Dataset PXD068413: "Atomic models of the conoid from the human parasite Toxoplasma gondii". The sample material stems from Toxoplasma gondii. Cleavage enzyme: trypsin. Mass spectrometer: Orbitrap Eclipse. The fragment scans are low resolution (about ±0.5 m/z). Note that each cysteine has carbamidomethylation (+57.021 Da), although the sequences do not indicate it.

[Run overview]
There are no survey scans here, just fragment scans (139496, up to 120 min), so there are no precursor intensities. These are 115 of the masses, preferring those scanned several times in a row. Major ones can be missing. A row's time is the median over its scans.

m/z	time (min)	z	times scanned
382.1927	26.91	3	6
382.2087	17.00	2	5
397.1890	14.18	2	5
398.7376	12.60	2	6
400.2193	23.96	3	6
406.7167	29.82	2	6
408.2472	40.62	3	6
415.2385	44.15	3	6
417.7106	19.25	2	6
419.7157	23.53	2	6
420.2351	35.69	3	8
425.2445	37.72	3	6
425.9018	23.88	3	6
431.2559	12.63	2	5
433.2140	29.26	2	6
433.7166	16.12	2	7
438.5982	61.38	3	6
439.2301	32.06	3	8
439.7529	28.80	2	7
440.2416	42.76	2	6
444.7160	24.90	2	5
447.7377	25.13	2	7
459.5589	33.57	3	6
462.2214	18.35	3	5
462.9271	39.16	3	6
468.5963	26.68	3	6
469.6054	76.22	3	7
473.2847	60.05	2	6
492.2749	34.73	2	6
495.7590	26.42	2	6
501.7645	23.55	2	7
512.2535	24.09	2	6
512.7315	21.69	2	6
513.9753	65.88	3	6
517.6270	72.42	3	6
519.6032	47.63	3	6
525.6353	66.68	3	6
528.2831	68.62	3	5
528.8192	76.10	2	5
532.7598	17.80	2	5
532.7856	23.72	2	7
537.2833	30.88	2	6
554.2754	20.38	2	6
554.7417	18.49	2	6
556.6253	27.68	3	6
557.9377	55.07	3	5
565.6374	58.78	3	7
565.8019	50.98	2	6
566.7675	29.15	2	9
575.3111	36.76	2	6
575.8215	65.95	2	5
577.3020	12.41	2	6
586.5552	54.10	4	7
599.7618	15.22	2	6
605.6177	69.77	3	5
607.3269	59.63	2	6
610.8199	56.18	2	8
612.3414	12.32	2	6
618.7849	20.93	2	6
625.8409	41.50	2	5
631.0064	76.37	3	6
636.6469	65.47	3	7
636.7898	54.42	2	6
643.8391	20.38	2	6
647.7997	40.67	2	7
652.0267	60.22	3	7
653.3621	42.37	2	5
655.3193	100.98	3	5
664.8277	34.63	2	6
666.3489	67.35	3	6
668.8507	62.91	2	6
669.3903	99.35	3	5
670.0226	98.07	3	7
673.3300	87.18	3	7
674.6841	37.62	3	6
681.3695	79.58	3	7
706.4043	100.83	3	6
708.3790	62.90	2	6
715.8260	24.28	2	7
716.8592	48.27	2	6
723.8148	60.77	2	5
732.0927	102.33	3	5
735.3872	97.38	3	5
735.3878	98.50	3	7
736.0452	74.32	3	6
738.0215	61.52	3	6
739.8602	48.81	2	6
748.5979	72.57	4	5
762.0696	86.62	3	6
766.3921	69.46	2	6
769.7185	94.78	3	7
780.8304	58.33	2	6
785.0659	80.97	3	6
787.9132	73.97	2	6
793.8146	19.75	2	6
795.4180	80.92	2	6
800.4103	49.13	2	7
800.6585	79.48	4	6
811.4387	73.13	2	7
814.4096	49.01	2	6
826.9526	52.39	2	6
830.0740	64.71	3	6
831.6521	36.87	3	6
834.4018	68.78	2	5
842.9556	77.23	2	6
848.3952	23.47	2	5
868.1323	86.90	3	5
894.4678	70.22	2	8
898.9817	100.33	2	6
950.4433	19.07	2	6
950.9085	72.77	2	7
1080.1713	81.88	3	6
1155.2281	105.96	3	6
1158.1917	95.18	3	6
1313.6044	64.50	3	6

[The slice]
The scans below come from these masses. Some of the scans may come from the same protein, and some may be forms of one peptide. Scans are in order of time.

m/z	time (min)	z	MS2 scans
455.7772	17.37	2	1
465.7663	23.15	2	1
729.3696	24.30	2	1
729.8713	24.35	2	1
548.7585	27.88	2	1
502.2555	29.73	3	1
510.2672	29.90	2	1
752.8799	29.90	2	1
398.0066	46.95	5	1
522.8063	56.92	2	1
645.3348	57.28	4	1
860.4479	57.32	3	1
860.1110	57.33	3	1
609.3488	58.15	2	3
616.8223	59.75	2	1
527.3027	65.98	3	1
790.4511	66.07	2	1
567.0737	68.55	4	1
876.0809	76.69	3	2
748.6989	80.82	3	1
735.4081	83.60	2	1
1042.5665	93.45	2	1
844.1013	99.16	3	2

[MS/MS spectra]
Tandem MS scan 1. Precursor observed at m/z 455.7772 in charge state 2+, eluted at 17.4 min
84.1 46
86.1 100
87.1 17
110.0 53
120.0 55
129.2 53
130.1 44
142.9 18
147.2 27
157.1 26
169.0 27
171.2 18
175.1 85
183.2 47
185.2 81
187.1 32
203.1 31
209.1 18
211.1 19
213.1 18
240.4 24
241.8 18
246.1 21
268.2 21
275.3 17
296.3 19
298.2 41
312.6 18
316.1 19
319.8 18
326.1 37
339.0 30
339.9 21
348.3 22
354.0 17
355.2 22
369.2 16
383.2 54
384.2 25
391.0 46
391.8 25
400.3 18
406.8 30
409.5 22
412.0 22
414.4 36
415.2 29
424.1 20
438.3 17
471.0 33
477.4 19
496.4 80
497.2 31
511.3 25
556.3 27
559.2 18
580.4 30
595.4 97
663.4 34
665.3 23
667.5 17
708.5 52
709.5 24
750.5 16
Leading candidate: TTLVIAHR
Estimated probability: 85%
Other candidates: anything else (15%)
Protein: ABC transporter ATM1 (TGME49_269000, S8EXU2)
Fragment matches: immonium L/I = 86.1 | immonium H = 110.0 | y1-H2O = 157.1 | y1 or a2 = 175.1 | b2-H2O = 185.2 | b2 = 203.1 | b3-H2O or y5²⁺ = 298.2 | b3 = 316.1 | y3 = 383.2 | y4 = 496.4 | y4 13C = 497.2 | y5 = 595.4 | y6 = 708.5 | y6 13C = 709.5

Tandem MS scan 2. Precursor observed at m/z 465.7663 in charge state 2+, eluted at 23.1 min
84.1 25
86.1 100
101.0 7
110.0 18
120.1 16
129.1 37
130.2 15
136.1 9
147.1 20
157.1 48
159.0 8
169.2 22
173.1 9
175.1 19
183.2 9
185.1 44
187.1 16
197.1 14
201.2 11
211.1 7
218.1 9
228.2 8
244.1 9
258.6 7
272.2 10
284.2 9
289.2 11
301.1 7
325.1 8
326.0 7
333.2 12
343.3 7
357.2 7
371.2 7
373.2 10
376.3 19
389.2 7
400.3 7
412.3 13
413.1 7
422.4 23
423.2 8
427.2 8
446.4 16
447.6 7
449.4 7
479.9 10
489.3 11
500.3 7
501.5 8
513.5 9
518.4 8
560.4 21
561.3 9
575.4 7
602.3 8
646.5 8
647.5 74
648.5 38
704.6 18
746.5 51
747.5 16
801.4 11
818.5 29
Leading candidate: SPVSALSAAK
Estimated probability: 99%
Protein: RNA helicase (TGME49_298020, S8GUE5)
Fragment matches: immonium L/I = 86.1 | y1-H2O = 129.1 | y1 = 147.1 | a2 = 157.1 | b2 = 185.1 | y2-NH3 = 201.2 | y2 = 218.1 | b3 = 284.2 | y3 = 289.2 | a4 = 343.3 | b4 = 371.2 | y4 = 376.3 | y9²⁺ = 422.4 | y5 = 489.3 | y6 = 560.4 | y6 13C = 561.3 | y7 = 647.5 | y7 13C = 648.5 | y8 = 746.5 | y8 13C = 747.5

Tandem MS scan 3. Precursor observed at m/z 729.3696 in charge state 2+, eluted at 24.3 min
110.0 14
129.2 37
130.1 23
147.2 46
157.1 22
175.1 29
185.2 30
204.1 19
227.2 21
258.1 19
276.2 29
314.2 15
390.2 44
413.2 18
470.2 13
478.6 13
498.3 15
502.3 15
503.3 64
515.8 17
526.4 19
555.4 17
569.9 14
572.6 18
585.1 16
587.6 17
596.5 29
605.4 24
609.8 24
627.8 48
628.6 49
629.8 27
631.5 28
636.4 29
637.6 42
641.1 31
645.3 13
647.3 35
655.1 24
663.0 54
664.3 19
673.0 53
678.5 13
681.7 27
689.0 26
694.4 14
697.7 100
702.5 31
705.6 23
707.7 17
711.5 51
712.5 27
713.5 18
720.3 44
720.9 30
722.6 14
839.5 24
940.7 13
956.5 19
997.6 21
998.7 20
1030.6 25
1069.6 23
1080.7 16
Leading candidate: IAEM[+15.9949]GTHAELLEK
Estimated probability: 99%
Protein: ABC transporter ATM1 (TGME49_269000, S8EXU2)
Fragment matches: immonium H = 110.0 | y1-H2O = 129.2 | y1 = 147.2 | a2 = 157.1 | b2 = 185.2 | y2 = 276.2 | b3 = 314.2 | y4 = 502.3 | y5 = 631.5 | y11²⁺ = 637.6 | y12²⁺ = 673.0 | y6 = 702.5 | prec-H2O²⁺ = 720.3 | y7 = 839.5 | b9 = 956.5 | y9 = 997.6 | b10 = 1069.6

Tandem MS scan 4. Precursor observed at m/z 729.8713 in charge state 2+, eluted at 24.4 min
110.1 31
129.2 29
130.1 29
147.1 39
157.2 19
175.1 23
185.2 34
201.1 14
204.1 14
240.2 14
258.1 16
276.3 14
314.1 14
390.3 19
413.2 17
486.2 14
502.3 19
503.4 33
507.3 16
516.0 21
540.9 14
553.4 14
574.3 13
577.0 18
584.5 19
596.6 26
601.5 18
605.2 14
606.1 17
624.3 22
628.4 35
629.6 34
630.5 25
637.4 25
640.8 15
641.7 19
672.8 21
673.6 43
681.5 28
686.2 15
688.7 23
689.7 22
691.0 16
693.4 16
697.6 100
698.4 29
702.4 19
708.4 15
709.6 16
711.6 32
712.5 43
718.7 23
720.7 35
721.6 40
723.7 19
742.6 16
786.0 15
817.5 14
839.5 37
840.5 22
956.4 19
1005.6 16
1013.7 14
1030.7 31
Leading candidate: IAEM[+15.9949]GTHAELLEK with an M+1 precursor
Estimated probability: 99%
Protein: ABC transporter ATM1 (TGME49_269000, S8EXU2)
Fragment matches: immonium H = 110.1 | y1-H2O = 129.2 | y1 = 147.1 | a2 = 157.2 | b2 = 185.2 | y2-H2O = 258.1 | y2 = 276.3 | b3 = 314.1 | y4 = 502.3 | b6-H2O = 601.5 | y11²⁺ = 637.4 | y6 = 702.4 | prec-H2O²⁺ = 720.7 | y7 = 839.5 | y7 13C = 840.5 | b9 = 956.4

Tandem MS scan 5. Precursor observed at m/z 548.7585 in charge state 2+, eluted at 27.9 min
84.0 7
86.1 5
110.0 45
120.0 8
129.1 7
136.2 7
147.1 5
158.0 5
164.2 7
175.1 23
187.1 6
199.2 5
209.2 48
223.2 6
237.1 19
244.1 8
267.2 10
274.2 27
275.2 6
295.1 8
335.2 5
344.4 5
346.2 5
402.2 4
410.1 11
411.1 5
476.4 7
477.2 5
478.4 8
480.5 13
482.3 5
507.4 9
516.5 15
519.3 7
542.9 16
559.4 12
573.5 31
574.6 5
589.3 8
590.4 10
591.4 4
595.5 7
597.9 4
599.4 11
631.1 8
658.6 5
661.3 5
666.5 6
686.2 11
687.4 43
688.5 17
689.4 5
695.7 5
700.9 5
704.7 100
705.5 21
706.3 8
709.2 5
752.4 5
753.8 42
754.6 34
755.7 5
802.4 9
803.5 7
Leading candidate: M[+15.9949]FDPASGTVR
Estimated probability: 99%
Protein: ABC transporter ATM1 (TGME49_269000, S8EXU2)
Fragment matches: y1 = 175.1 | a2 = 267.2 | y2 = 274.2 | b2 = 295.1 | b3 = 410.1 | b4 = 507.4 | y5 = 519.3 | y6 = 590.4 | y6 13C = 591.4 | y7 = 687.4 | y7 13C = 688.5 | y8 = 802.4

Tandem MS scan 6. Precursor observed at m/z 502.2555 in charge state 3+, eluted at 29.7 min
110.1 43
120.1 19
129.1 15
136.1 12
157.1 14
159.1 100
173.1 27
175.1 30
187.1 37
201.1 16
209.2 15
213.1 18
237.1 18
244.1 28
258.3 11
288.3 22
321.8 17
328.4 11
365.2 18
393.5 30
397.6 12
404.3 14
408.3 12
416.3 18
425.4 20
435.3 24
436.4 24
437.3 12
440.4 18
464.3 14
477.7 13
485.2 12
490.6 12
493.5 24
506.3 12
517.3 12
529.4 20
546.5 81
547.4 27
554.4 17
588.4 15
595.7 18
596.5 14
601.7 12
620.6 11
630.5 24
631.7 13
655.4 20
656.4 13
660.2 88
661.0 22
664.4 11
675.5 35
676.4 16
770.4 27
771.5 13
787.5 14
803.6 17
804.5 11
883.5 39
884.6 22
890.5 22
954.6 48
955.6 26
Leading candidate: DAGAVHALDTEHLR
Estimated probability: 99%
Protein: ABC transporter ATM1 (TGME49_269000, S8EXU2)
Fragment matches: immonium H = 110.1 | y1-H2O = 157.1 | a2 = 159.1 | y1 = 175.1 | b2 = 187.1 | y3²⁺ = 213.1 | b3 = 244.1 | y2 = 288.3 | y5²⁺ = 328.4 | y3-NH3 = 408.3 | y3 = 425.4 | y8²⁺ = 477.7 | y9²⁺ = 546.5 | y4 = 554.4 | y5 = 655.4 | y12²⁺ = 660.2 | y6 = 770.4 | y6 13C = 771.5 | y7 = 883.5 | y7 13C = 884.6 | y8 = 954.6 | y8 13C = 955.6

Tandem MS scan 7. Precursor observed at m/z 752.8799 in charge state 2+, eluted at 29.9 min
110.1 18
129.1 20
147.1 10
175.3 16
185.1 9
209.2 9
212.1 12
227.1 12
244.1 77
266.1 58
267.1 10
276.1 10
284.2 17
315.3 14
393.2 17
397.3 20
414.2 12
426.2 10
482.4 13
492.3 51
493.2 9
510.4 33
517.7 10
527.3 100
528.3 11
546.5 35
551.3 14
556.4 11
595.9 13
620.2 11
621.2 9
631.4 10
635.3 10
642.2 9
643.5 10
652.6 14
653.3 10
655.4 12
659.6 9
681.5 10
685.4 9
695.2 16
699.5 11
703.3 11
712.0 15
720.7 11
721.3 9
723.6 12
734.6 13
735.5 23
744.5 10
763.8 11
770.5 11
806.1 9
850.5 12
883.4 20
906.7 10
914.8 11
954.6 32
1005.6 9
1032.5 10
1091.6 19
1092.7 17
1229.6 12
The same neutral mass as scan 6, in a different charge state and at about the same time. The peaks in common include scan 6's b3, y1, y5, y6, y7, y8 and y9²⁺.
Leading candidate: DAGAVHALDTEHLR
Estimated probability: 99%
Protein: ABC transporter ATM1 (TGME49_269000, S8EXU2)
Fragment matches: immonium H = 110.1 | y1 = 175.3 | b3 = 244.1 | b4 = 315.3 | b5 = 414.2 | y9²⁺ = 546.5 | b6 = 551.3 | y10²⁺ = 595.9 | y11²⁺ = 631.4 | y5 = 655.4 | b8 = 735.5 | y6 = 770.5 | b9 = 850.5 | y7 = 883.4 | y8 = 954.6 | y9 = 1091.6

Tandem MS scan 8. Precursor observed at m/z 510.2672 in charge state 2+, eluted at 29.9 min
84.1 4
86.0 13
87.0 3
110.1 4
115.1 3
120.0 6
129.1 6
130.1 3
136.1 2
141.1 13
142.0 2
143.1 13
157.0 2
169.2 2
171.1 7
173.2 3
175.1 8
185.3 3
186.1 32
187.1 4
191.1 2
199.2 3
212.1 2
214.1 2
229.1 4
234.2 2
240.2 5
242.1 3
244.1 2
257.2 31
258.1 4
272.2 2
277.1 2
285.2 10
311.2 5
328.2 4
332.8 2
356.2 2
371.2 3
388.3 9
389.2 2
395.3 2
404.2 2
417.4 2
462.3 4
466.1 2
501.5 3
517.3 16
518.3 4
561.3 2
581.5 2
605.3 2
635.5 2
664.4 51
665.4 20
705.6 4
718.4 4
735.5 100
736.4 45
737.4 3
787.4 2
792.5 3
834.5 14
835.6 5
Leading candidate: GGAVAFENVR
Estimated probability: 99%
Protein: ABC transporter ATM1 (TGME49_269000, S8EXU2)
Fragment matches: b2 = 115.1 | immonium F = 120.0 | y1 = 175.1 | b3 = 186.1 | a4 or y2-NH3 = 257.2 | b4 = 285.2 | a5 = 328.2 | b5 = 356.2 | y3-NH3 = 371.2 | y3 = 388.3 | y3 13C = 389.2 | y4 = 517.3 | y4 13C = 518.3 | y5 = 664.4 | y5 13C = 665.4 | y6 = 735.5 | y6 13C = 736.4 | y7 = 834.5 | y7 13C = 835.6

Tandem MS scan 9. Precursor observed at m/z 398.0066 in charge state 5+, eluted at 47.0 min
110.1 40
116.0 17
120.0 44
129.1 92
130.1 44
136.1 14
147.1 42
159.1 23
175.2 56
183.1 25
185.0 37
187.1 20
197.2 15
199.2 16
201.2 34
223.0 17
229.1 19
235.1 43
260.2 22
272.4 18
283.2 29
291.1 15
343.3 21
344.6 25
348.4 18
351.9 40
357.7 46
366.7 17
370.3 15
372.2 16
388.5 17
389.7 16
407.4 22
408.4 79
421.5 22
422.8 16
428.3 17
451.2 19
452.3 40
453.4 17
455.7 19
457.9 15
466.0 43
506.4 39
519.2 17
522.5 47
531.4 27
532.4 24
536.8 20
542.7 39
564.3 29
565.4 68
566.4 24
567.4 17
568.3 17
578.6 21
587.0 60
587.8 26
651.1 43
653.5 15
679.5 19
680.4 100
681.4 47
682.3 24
Leading candidate: IDDQDVKELDLHSFRR
Estimated probability: 99%
Protein: ABC transporter ATM1 (TGME49_269000, S8EXU2)
Fragment matches: immonium H = 110.1 | immonium F = 120.0 | y1 = 175.2 | a2 = 201.2 | b2 = 229.1 | y5²⁺ = 351.9 | y7²⁺ = 466.0 | y8²⁺ = 522.5 | y4 = 565.4 | y4 13C = 566.4 | y10²⁺ = 651.1

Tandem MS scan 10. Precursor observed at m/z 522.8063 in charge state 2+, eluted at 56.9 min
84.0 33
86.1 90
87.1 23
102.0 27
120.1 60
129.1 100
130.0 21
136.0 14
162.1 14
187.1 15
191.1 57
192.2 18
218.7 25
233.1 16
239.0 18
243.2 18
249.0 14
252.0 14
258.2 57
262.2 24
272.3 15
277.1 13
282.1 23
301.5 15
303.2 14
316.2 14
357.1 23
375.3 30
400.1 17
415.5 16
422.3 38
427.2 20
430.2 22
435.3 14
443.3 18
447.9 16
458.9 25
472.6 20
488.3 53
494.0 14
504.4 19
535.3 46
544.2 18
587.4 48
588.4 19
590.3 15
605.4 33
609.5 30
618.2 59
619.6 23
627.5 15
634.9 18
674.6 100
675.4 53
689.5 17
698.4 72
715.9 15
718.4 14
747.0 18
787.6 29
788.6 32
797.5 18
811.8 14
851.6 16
Leading candidate: AGELSVLISR
Estimated probability: 99%
Protein: ABC transporter ATM1 (TGME49_269000, S8EXU2)
Fragment matches: immonium L/I = 86.1 | b2 = 129.1 | b3 = 258.2 | y2 = 262.2 | y3 = 375.3 | y8²⁺ = 458.9 | y4 = 488.3 | y5 = 587.4 | y5 13C = 588.4 | y6 = 674.6 | y6 13C = 675.4 | y7 = 787.6

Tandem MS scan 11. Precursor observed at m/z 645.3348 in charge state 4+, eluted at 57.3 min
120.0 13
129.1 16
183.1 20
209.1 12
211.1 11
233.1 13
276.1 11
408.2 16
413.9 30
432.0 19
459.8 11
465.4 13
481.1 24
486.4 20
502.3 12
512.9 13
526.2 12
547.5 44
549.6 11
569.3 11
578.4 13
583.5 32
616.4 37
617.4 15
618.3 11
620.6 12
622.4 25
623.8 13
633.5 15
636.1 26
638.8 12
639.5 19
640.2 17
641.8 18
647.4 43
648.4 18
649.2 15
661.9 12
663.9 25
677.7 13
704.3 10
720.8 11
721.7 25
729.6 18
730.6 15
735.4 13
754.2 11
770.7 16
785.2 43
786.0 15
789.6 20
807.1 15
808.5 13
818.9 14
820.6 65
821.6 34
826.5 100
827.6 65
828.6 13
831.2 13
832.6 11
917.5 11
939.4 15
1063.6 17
Leading candidate: HANYDRPTPIQM[+15.9949]QAIPIALEQR
Estimated probability: 99%
Protein: RNA helicase (TGME49_298020, S8GUE5)
Fragment matches: b2 = 209.1 | y7²⁺ = 413.9 | b4 = 486.4 | b14³⁺ = 547.5 | b10²⁺ = 583.5 | y5 = 616.4 | y5 13C = 617.4 | b11²⁺ = 647.4 | b12²⁺ = 720.8 | y6 = 729.6 | b13²⁺ = 785.2 | b14²⁺ = 820.6 | y7 = 826.5 | y7 13C = 827.6

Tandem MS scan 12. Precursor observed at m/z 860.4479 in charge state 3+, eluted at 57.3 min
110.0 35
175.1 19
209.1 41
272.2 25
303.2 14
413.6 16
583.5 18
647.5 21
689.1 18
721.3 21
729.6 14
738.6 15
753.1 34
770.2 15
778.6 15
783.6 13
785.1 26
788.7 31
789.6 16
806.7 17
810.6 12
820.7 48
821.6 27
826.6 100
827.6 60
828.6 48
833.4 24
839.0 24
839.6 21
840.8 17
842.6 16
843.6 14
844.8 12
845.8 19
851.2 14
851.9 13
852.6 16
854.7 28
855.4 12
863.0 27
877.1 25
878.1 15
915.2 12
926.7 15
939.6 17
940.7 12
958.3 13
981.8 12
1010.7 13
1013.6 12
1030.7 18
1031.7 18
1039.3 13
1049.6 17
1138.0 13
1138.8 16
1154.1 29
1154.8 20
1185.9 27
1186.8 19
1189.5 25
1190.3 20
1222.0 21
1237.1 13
Leading candidate: HANYDRPTPIQM[+15.9949]QAIPIALEQR with an M+1 precursor
Estimated probability: 98%
Protein: RNA helicase (TGME49_298020, S8GUE5)
Fragment matches: immonium H = 110.0 | y1 = 175.1 | b2 = 209.1 | y2 = 303.2 | b11²⁺ = 647.5 | b12²⁺ = 721.3 | y6 = 729.6 | y19³⁺ = 753.1 | b13²⁺ = 785.1 | b14²⁺ = 820.7 | y7 = 826.6 | y7 13C = 827.6 | y15²⁺ = 863.0 | b15²⁺ = 877.1 | y8 = 939.6 | y8 13C = 940.7 | y9 = 1010.7 | y10 or b20²⁺ = 1138.8 | y20²⁺ = 1185.9

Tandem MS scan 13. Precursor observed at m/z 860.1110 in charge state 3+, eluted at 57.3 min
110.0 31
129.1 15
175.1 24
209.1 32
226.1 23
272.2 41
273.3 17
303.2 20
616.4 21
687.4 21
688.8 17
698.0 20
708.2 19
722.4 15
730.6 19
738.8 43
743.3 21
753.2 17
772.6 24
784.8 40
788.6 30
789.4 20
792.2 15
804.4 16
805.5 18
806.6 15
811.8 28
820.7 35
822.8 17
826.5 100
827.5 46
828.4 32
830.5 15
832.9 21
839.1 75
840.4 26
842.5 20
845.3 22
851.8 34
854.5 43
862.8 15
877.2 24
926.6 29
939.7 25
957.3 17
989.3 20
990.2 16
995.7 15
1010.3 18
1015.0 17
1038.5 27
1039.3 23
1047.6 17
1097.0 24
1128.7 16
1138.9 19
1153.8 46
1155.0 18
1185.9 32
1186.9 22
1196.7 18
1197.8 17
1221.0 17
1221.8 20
The same neutral mass as scan 11, at another charge and at about the same time. Shared peaks include scan 11's b2, b13²⁺, b14²⁺, y5 and y7.
Leading candidate: HANYDRPTPIQM[+15.9949]QAIPIALEQR
Estimated probability: 99%
Protein: RNA helicase (TGME49_298020, S8GUE5)
Fragment matches: immonium H = 110.0 | y1 = 175.1 | b2 = 209.1 | y2 = 303.2 | y5 = 616.4 | b13²⁺ = 784.8 | b14²⁺ = 820.7 | y7 = 826.5 | y7 13C = 827.5 | b15²⁺ = 877.2 | y8 = 939.7 | y19²⁺ = 1128.7 | b20²⁺ or y10 = 1138.9 | y20²⁺ = 1185.9

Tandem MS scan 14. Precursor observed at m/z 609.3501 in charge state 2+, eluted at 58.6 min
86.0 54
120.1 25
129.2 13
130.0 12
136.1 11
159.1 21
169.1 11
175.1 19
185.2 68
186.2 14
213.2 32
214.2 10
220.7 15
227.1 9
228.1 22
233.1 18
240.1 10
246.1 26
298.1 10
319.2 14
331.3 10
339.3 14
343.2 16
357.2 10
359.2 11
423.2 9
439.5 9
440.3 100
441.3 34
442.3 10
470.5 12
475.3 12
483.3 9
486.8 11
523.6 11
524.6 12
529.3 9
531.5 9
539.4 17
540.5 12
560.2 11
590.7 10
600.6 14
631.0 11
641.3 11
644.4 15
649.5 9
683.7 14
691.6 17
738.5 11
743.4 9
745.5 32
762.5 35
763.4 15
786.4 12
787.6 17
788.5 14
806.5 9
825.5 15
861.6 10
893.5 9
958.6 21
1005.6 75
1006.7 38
Leading candidate: VLGSVACLVTAK
Estimated probability: 99%
Protein: ABC transporter ATM1 (TGME49_269000, S8EXU2)
Fragment matches: immonium L/I = 86.0 | y1-H2O = 129.2 | a2 = 185.2 | b2 = 213.2 | y3 = 319.2 | b4-H2O = 339.3 | b4 = 357.2 | y5 = 531.5 | y11²⁺ = 560.2 | prec-H2O²⁺ = 600.6 | y6 = 691.6 | y7-NH3 = 745.5 | y7 = 762.5 | y7 13C = 763.4 | y8 = 861.6 | y10 = 1005.6 | y10 13C = 1006.7

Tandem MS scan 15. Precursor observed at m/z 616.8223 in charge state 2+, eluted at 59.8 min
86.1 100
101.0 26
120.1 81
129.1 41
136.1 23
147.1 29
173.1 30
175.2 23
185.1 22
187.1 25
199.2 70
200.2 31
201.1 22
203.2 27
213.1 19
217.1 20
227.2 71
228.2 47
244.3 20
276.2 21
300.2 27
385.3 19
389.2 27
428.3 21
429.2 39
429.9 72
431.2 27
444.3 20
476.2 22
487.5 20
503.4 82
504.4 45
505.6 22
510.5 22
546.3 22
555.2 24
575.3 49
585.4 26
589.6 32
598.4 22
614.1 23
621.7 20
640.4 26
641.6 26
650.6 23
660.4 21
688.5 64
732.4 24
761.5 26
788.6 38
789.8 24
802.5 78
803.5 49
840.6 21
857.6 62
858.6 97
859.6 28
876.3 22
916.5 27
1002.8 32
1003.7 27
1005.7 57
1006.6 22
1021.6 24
Leading candidate: ETSLNLADLEK
Estimated probability: 99%
Protein: ABC transporter ATM1 (TGME49_269000, S8EXU2)
Fragment matches: immonium L/I = 86.1 | y1-H2O = 129.1 | y1 = 147.1 | a2 = 203.2 | b2-H2O = 213.1 | y2 = 276.2 | b3-H2O = 300.2 | y3 = 389.2 | b4 = 431.2 | y5 = 575.3 | b6-H2O = 640.4 | y6 = 688.5 | y7 = 802.5 | y7 13C = 803.5 | y9 = 1002.8

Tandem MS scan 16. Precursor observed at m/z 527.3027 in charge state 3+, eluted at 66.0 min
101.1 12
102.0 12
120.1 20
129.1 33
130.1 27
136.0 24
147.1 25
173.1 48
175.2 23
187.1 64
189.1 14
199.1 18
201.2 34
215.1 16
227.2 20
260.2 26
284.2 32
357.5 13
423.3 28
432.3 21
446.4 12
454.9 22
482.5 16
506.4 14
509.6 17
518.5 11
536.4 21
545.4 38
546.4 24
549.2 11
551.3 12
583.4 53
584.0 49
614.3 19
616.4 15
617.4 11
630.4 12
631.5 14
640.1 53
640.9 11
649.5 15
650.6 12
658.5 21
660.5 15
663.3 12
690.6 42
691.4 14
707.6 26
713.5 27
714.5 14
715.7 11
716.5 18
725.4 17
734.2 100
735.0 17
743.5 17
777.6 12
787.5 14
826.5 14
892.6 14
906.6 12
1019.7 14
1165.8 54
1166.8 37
Leading candidate: LSTISDADKIIYLK
Estimated probability: 99%
Protein: ABC transporter ATM1 (TGME49_269000, S8EXU2)
Fragment matches: y1-H2O = 129.1 | immonium Y = 136.0 | y1 = 147.1 | a2 = 173.1 | b2 = 201.2 | y2 = 260.2 | b3-H2O = 284.2 | y3 = 423.3 | y8²⁺ = 482.5 | y4 = 536.4 | y10²⁺ = 583.4 | y11²⁺ = 640.1 | y5 = 649.5 | y12²⁺ = 690.6 | y13²⁺ = 734.2 | y6 = 777.6 | y7 = 892.6 | y10 = 1165.8 | y10 13C = 1166.8

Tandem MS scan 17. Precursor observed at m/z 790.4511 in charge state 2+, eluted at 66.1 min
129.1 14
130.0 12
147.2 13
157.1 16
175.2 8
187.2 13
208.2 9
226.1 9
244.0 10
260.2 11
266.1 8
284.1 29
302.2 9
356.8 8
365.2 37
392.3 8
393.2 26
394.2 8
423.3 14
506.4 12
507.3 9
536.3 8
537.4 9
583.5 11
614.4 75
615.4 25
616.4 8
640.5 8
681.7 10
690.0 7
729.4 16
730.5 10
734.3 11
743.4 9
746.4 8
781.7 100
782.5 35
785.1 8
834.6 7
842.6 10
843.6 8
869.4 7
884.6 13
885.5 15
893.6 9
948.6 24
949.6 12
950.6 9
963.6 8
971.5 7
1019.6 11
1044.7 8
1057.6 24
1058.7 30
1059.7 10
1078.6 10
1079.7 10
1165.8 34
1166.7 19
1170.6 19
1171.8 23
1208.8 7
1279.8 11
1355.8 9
The same neutral mass as scan 16, at another charge and at about the same time. Shared peaks include scan 16's y1, y2, y3, y4, y10, y10²⁺ and y13²⁺.
Leading candidate: LSTISDADKIIYLK
Estimated probability: 99%
Protein: ABC transporter ATM1 (TGME49_269000, S8EXU2)
Fragment matches: y1-H2O = 129.1 | y1 = 147.2 | y2 = 260.2 | b3-H2O = 284.1 | b3 = 302.2 | y3 = 423.3 | y4 = 536.3 | y10²⁺ = 583.5 | y13²⁺ = 734.3 | prec-H2O²⁺ = 781.7 | y8 = 963.6 | b10 = 1044.7 | y9 = 1078.6 | y10 = 1165.8 | y10 13C = 1166.7

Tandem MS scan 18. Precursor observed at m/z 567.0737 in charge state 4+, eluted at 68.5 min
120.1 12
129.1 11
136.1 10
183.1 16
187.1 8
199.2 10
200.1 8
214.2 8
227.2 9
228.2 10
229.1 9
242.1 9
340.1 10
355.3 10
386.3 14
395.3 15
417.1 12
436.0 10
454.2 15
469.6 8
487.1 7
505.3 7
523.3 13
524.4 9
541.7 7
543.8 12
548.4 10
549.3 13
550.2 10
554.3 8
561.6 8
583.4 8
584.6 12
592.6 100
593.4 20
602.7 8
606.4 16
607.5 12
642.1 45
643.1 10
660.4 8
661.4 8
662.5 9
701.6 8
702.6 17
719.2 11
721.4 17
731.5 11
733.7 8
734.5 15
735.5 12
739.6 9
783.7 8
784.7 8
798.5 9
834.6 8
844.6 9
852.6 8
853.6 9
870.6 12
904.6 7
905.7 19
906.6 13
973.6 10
Leading candidate: QLLVSTNNIVPLELAHHPAAK
Estimated probability: 99%
Protein: RNA helicase (TGME49_298020, S8GUE5)
Fragment matches: y1-H2O = 129.1 | a2 = 214.2 | b2 = 242.1 | b3 = 355.3 | y4 = 386.3 | b4 = 454.2 | y9²⁺ = 487.1 | y5-H2O = 505.3 | y5 = 523.3 | b10²⁺ = 541.7 | y10²⁺ = 543.8 | y11-H2O²⁺ = 583.4 | y11²⁺ = 592.6 | y12²⁺ = 642.1 | y6 = 660.4 | b13-H2O²⁺ = 702.6 | y7 = 731.5 | y8 = 844.6 | b8-H2O = 852.6 | b8 = 870.6 | y9 = 973.6

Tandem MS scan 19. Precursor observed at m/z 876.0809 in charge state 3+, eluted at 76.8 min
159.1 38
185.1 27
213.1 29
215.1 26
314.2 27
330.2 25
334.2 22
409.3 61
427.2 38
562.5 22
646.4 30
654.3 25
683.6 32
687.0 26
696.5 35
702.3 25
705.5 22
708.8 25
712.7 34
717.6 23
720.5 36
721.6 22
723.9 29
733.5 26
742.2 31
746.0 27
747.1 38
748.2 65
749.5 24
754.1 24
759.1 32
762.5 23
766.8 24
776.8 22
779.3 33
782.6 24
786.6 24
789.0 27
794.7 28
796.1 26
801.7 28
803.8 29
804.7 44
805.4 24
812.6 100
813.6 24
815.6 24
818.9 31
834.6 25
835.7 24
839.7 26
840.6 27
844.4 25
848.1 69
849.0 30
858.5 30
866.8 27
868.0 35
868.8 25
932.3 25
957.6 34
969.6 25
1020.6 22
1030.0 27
Leading candidate: ALWESQQHQEQEEAVSTPDLTLS
Estimated probability: 90%
Protein: ABC transporter ATM1 (TGME49_269000, S8EXU2)
Fragment matches: immonium W = 159.1 | b2 = 185.1 | b11²⁺ = 683.6 | b12²⁺ = 748.2 | b13²⁺ = 812.6 | b14²⁺ = 848.1 | y18²⁺ = 1020.6

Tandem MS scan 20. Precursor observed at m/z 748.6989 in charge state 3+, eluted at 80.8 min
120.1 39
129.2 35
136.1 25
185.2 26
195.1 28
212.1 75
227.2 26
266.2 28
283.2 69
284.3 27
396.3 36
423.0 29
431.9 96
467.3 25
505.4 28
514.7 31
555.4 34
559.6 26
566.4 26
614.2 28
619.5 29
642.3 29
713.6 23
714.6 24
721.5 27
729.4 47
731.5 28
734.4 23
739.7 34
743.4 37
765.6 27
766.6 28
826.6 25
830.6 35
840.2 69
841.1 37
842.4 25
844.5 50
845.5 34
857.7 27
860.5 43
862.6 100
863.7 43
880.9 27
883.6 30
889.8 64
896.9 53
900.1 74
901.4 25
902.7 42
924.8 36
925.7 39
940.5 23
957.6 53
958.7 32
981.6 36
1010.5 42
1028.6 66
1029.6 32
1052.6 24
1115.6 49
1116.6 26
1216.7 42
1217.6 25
Leading candidate: NPAIAVFDEATSALDSHTEQK
Estimated probability: 99%
Protein: ABC transporter ATM1 (TGME49_269000, S8EXU2)
Fragment matches: immonium F = 120.1 | y1-H2O = 129.2 | b2-NH3 = 195.1 | b2 = 212.1 | b3-NH3 = 266.2 | b3 = 283.2 | b4 = 396.3 | y7²⁺ = 423.0 | b5 = 467.3 | y4 = 505.4 | b6 = 566.4 | y5 = 642.3 | b7 = 713.6 | y6 = 729.4 | y14²⁺ = 766.6 | y15²⁺ = 840.2 | y7 = 844.5 | y7 13C = 845.5 | y16²⁺ = 889.8 | y17²⁺ = 924.8 | b9-NH3 or y8-NH3 = 940.5 | y8 or b9 = 957.6 | y18²⁺ = 981.6 | y9 or b10 = 1028.6 | y10 = 1115.6 | y10 13C = 1116.6 | y11 or b12 = 1216.7

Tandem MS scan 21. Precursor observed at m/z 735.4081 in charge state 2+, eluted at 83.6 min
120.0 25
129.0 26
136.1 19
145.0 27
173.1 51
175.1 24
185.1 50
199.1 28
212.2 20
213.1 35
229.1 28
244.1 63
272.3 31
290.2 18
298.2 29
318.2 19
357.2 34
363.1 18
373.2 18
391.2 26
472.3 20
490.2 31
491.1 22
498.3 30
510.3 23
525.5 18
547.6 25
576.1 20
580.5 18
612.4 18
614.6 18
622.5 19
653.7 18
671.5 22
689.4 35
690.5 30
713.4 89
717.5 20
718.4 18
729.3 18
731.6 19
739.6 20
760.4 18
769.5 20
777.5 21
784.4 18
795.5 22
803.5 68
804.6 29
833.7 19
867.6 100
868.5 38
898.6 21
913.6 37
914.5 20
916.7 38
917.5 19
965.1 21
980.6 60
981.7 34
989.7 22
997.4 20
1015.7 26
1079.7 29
Leading candidate: TAAFVLPM[+15.9949]LTYVK
Estimated probability: 99%
Protein: RNA helicase (TGME49_298020, S8GUE5)
Fragment matches: immonium F = 120.0 | y1-H2O = 129.0 | immonium Y = 136.1 | a2 = 145.0 | b2 = 173.1 | y2-NH3 = 229.1 | b3 = 244.1 | a4 = 363.1 | b4-H2O = 373.2 | b4 = 391.2 | b5-H2O = 472.3 | b5 = 490.2 | y4 = 510.3 | y7 = 867.6 | y7 13C = 868.5 | y8 = 980.6 | y8 13C = 981.7 | y9 = 1079.7

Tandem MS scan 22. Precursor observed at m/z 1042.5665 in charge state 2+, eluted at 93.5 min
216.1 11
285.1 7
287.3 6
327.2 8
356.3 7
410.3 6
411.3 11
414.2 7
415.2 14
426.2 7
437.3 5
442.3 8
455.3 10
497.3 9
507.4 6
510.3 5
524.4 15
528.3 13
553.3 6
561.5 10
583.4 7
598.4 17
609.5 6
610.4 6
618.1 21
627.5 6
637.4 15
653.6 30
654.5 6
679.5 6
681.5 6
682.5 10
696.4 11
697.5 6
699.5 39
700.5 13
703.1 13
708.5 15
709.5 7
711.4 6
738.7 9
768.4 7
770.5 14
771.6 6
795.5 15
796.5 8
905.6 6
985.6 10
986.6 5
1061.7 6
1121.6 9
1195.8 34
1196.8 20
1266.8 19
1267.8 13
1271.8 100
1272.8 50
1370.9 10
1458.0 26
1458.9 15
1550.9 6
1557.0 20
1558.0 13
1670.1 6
Leading candidate: NTAQIVSVPLGVVCGFPVAR
Estimated probability: 99%
Protein: ABC transporter ATM1 (TGME49_269000, S8EXU2)
Fragment matches: b2 = 216.1 | b3 = 287.3 | y3-H2O = 327.2 | b4 = 415.2 | y4 = 442.3 | b5-H2O = 510.3 | b5 = 528.3 | b6-H2O = 609.5 | b6-NH3 = 610.4 | b6 = 627.5 | b7-H2O = 696.4 | b8-H2O = 795.5 | y8 = 905.6 | y19²⁺ = 985.6 | y10 = 1061.7 | y12 = 1271.8 | y12 13C = 1272.8 | y13 = 1370.9 | y14 = 1458.0 | y14 13C = 1458.9 | y15 = 1557.0 | y15 13C = 1558.0 | y16 = 1670.1

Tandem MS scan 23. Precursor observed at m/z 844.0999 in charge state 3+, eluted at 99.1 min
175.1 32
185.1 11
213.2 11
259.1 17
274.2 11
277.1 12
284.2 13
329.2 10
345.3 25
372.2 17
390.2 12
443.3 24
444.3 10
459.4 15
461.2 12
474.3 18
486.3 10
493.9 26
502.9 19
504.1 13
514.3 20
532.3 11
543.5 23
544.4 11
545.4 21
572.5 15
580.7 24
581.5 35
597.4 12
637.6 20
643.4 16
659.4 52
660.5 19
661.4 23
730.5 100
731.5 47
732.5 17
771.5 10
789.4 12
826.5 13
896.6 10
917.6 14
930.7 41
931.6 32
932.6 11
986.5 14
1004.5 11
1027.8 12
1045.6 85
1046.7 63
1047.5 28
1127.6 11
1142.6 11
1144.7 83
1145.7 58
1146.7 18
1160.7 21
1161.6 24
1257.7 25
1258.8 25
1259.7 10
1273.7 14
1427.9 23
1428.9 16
Leading candidate: EM[+15.9949]IAAEQQSVGLLVDSLANAEAVR
Estimated probability: 99%
Protein: ABC transporter ATM1 (TGME49_269000, S8EXU2)
Fragment matches: y1 = 175.1 | b2-H2O = 259.1 | y2 = 274.2 | b2 = 277.1 | y3 = 345.3 | b3-H2O = 372.2 | b3 = 390.2 | b4-H2O = 443.3 | b4 = 461.2 | y4 = 474.3 | b5 = 532.3 | y5 = 545.4 | b12²⁺ = 637.6 | b6-H2O = 643.4 | y6 = 659.4 | y6 13C = 660.5 | b6 = 661.4 | y7 = 730.5 | y7 13C = 731.5 | b7-H2O = 771.5 | b7 = 789.4 | y8-NH3 = 826.5 | b8 = 917.6 | y9 = 930.7 | b9-H2O = 986.5 | b9 = 1004.5 | y10 = 1045.6 | y10 13C = 1046.7 | y11-NH3 or y22²⁺ = 1127.6 | b11-H2O = 1142.6 | y11 = 1144.7 | y11 13C = 1145.7 | b11 = 1160.7 | y12 = 1257.7 | b12 = 1273.7 | y14 = 1427.9 | y14 13C = 1428.9

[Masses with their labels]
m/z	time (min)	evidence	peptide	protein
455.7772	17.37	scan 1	TTLVIAHR	TGME49_269000
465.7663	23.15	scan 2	SPVSALSAAK	RNA helicase (S8GUE5)
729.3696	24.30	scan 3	IAEM[+15.9949]GTHAELLEK	TGME49_269000
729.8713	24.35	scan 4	IAEM[+15.9949]GTHAELLEK with an M+1 precursor	TGME49_269000
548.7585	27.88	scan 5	M[+15.9949]FDPASGTVR	TGME49_269000
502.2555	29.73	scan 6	DAGAVHALDTEHLR	TGME49_269000
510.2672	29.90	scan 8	GGAVAFENVR	TGME49_269000
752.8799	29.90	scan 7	DAGAVHALDTEHLR	TGME49_269000
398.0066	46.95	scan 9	IDDQDVKELDLHSFRR	TGME49_269000
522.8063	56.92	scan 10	AGELSVLISR	TGME49_269000
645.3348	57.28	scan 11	HANYDRPTPIQM[+15.9949]QAIPIALEQR	RNA helicase (S8GUE5)
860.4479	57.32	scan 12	HANYDRPTPIQM[+15.9949]QAIPIALEQR with an M+1 precursor	RNA helicase (S8GUE5)
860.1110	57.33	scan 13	HANYDRPTPIQM[+15.9949]QAIPIALEQR	RNA helicase (S8GUE5)
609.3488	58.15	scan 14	VLGSVACLVTAK	TGME49_269000
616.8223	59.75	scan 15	ETSLNLADLEK	TGME49_269000
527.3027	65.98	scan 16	LSTISDADKIIYLK	TGME49_269000
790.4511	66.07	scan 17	LSTISDADKIIYLK	TGME49_269000
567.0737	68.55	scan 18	QLLVSTNNIVPLELAHHPAAK	RNA helicase (S8GUE5)
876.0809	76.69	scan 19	ALWESQQHQEQEEAVSTPDLTLS	TGME49_269000
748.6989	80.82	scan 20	NPAIAVFDEATSALDSHTEQK	TGME49_269000
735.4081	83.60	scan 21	TAAFVLPM[+15.9949]LTYVK	RNA helicase (S8GUE5)
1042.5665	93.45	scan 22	NTAQIVSVPLGVVCGFPVAR	TGME49_269000
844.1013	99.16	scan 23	EM[+15.9949]IAAEQQSVGLLVDSLANAEAVR	TGME49_269000

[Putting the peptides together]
- Scans 1, 3, 4, 5, 6, 7, 8, 9, 10, 14, 15, 16, 17, 19, 20, 22 and 23: 14 peptides of ABC transporter ATM1 (TGME49_269000, S8EXU2). These scans cover residues 432-443, 556-589, 633-642, 708-731, 820-830, 854-863, 926-951, 1031-1051, 1064-1085, 1089-1101 and 1108-1130 of its 1130 residues.
- Scans 2, 11, 12, 13, 18 and 21: 4 peptides of RNA helicase (TGME49_298020, S8GUE5). These scans cover residues 197-206, 754-775, 788-800 and 1123-1143 of its 1158 residues.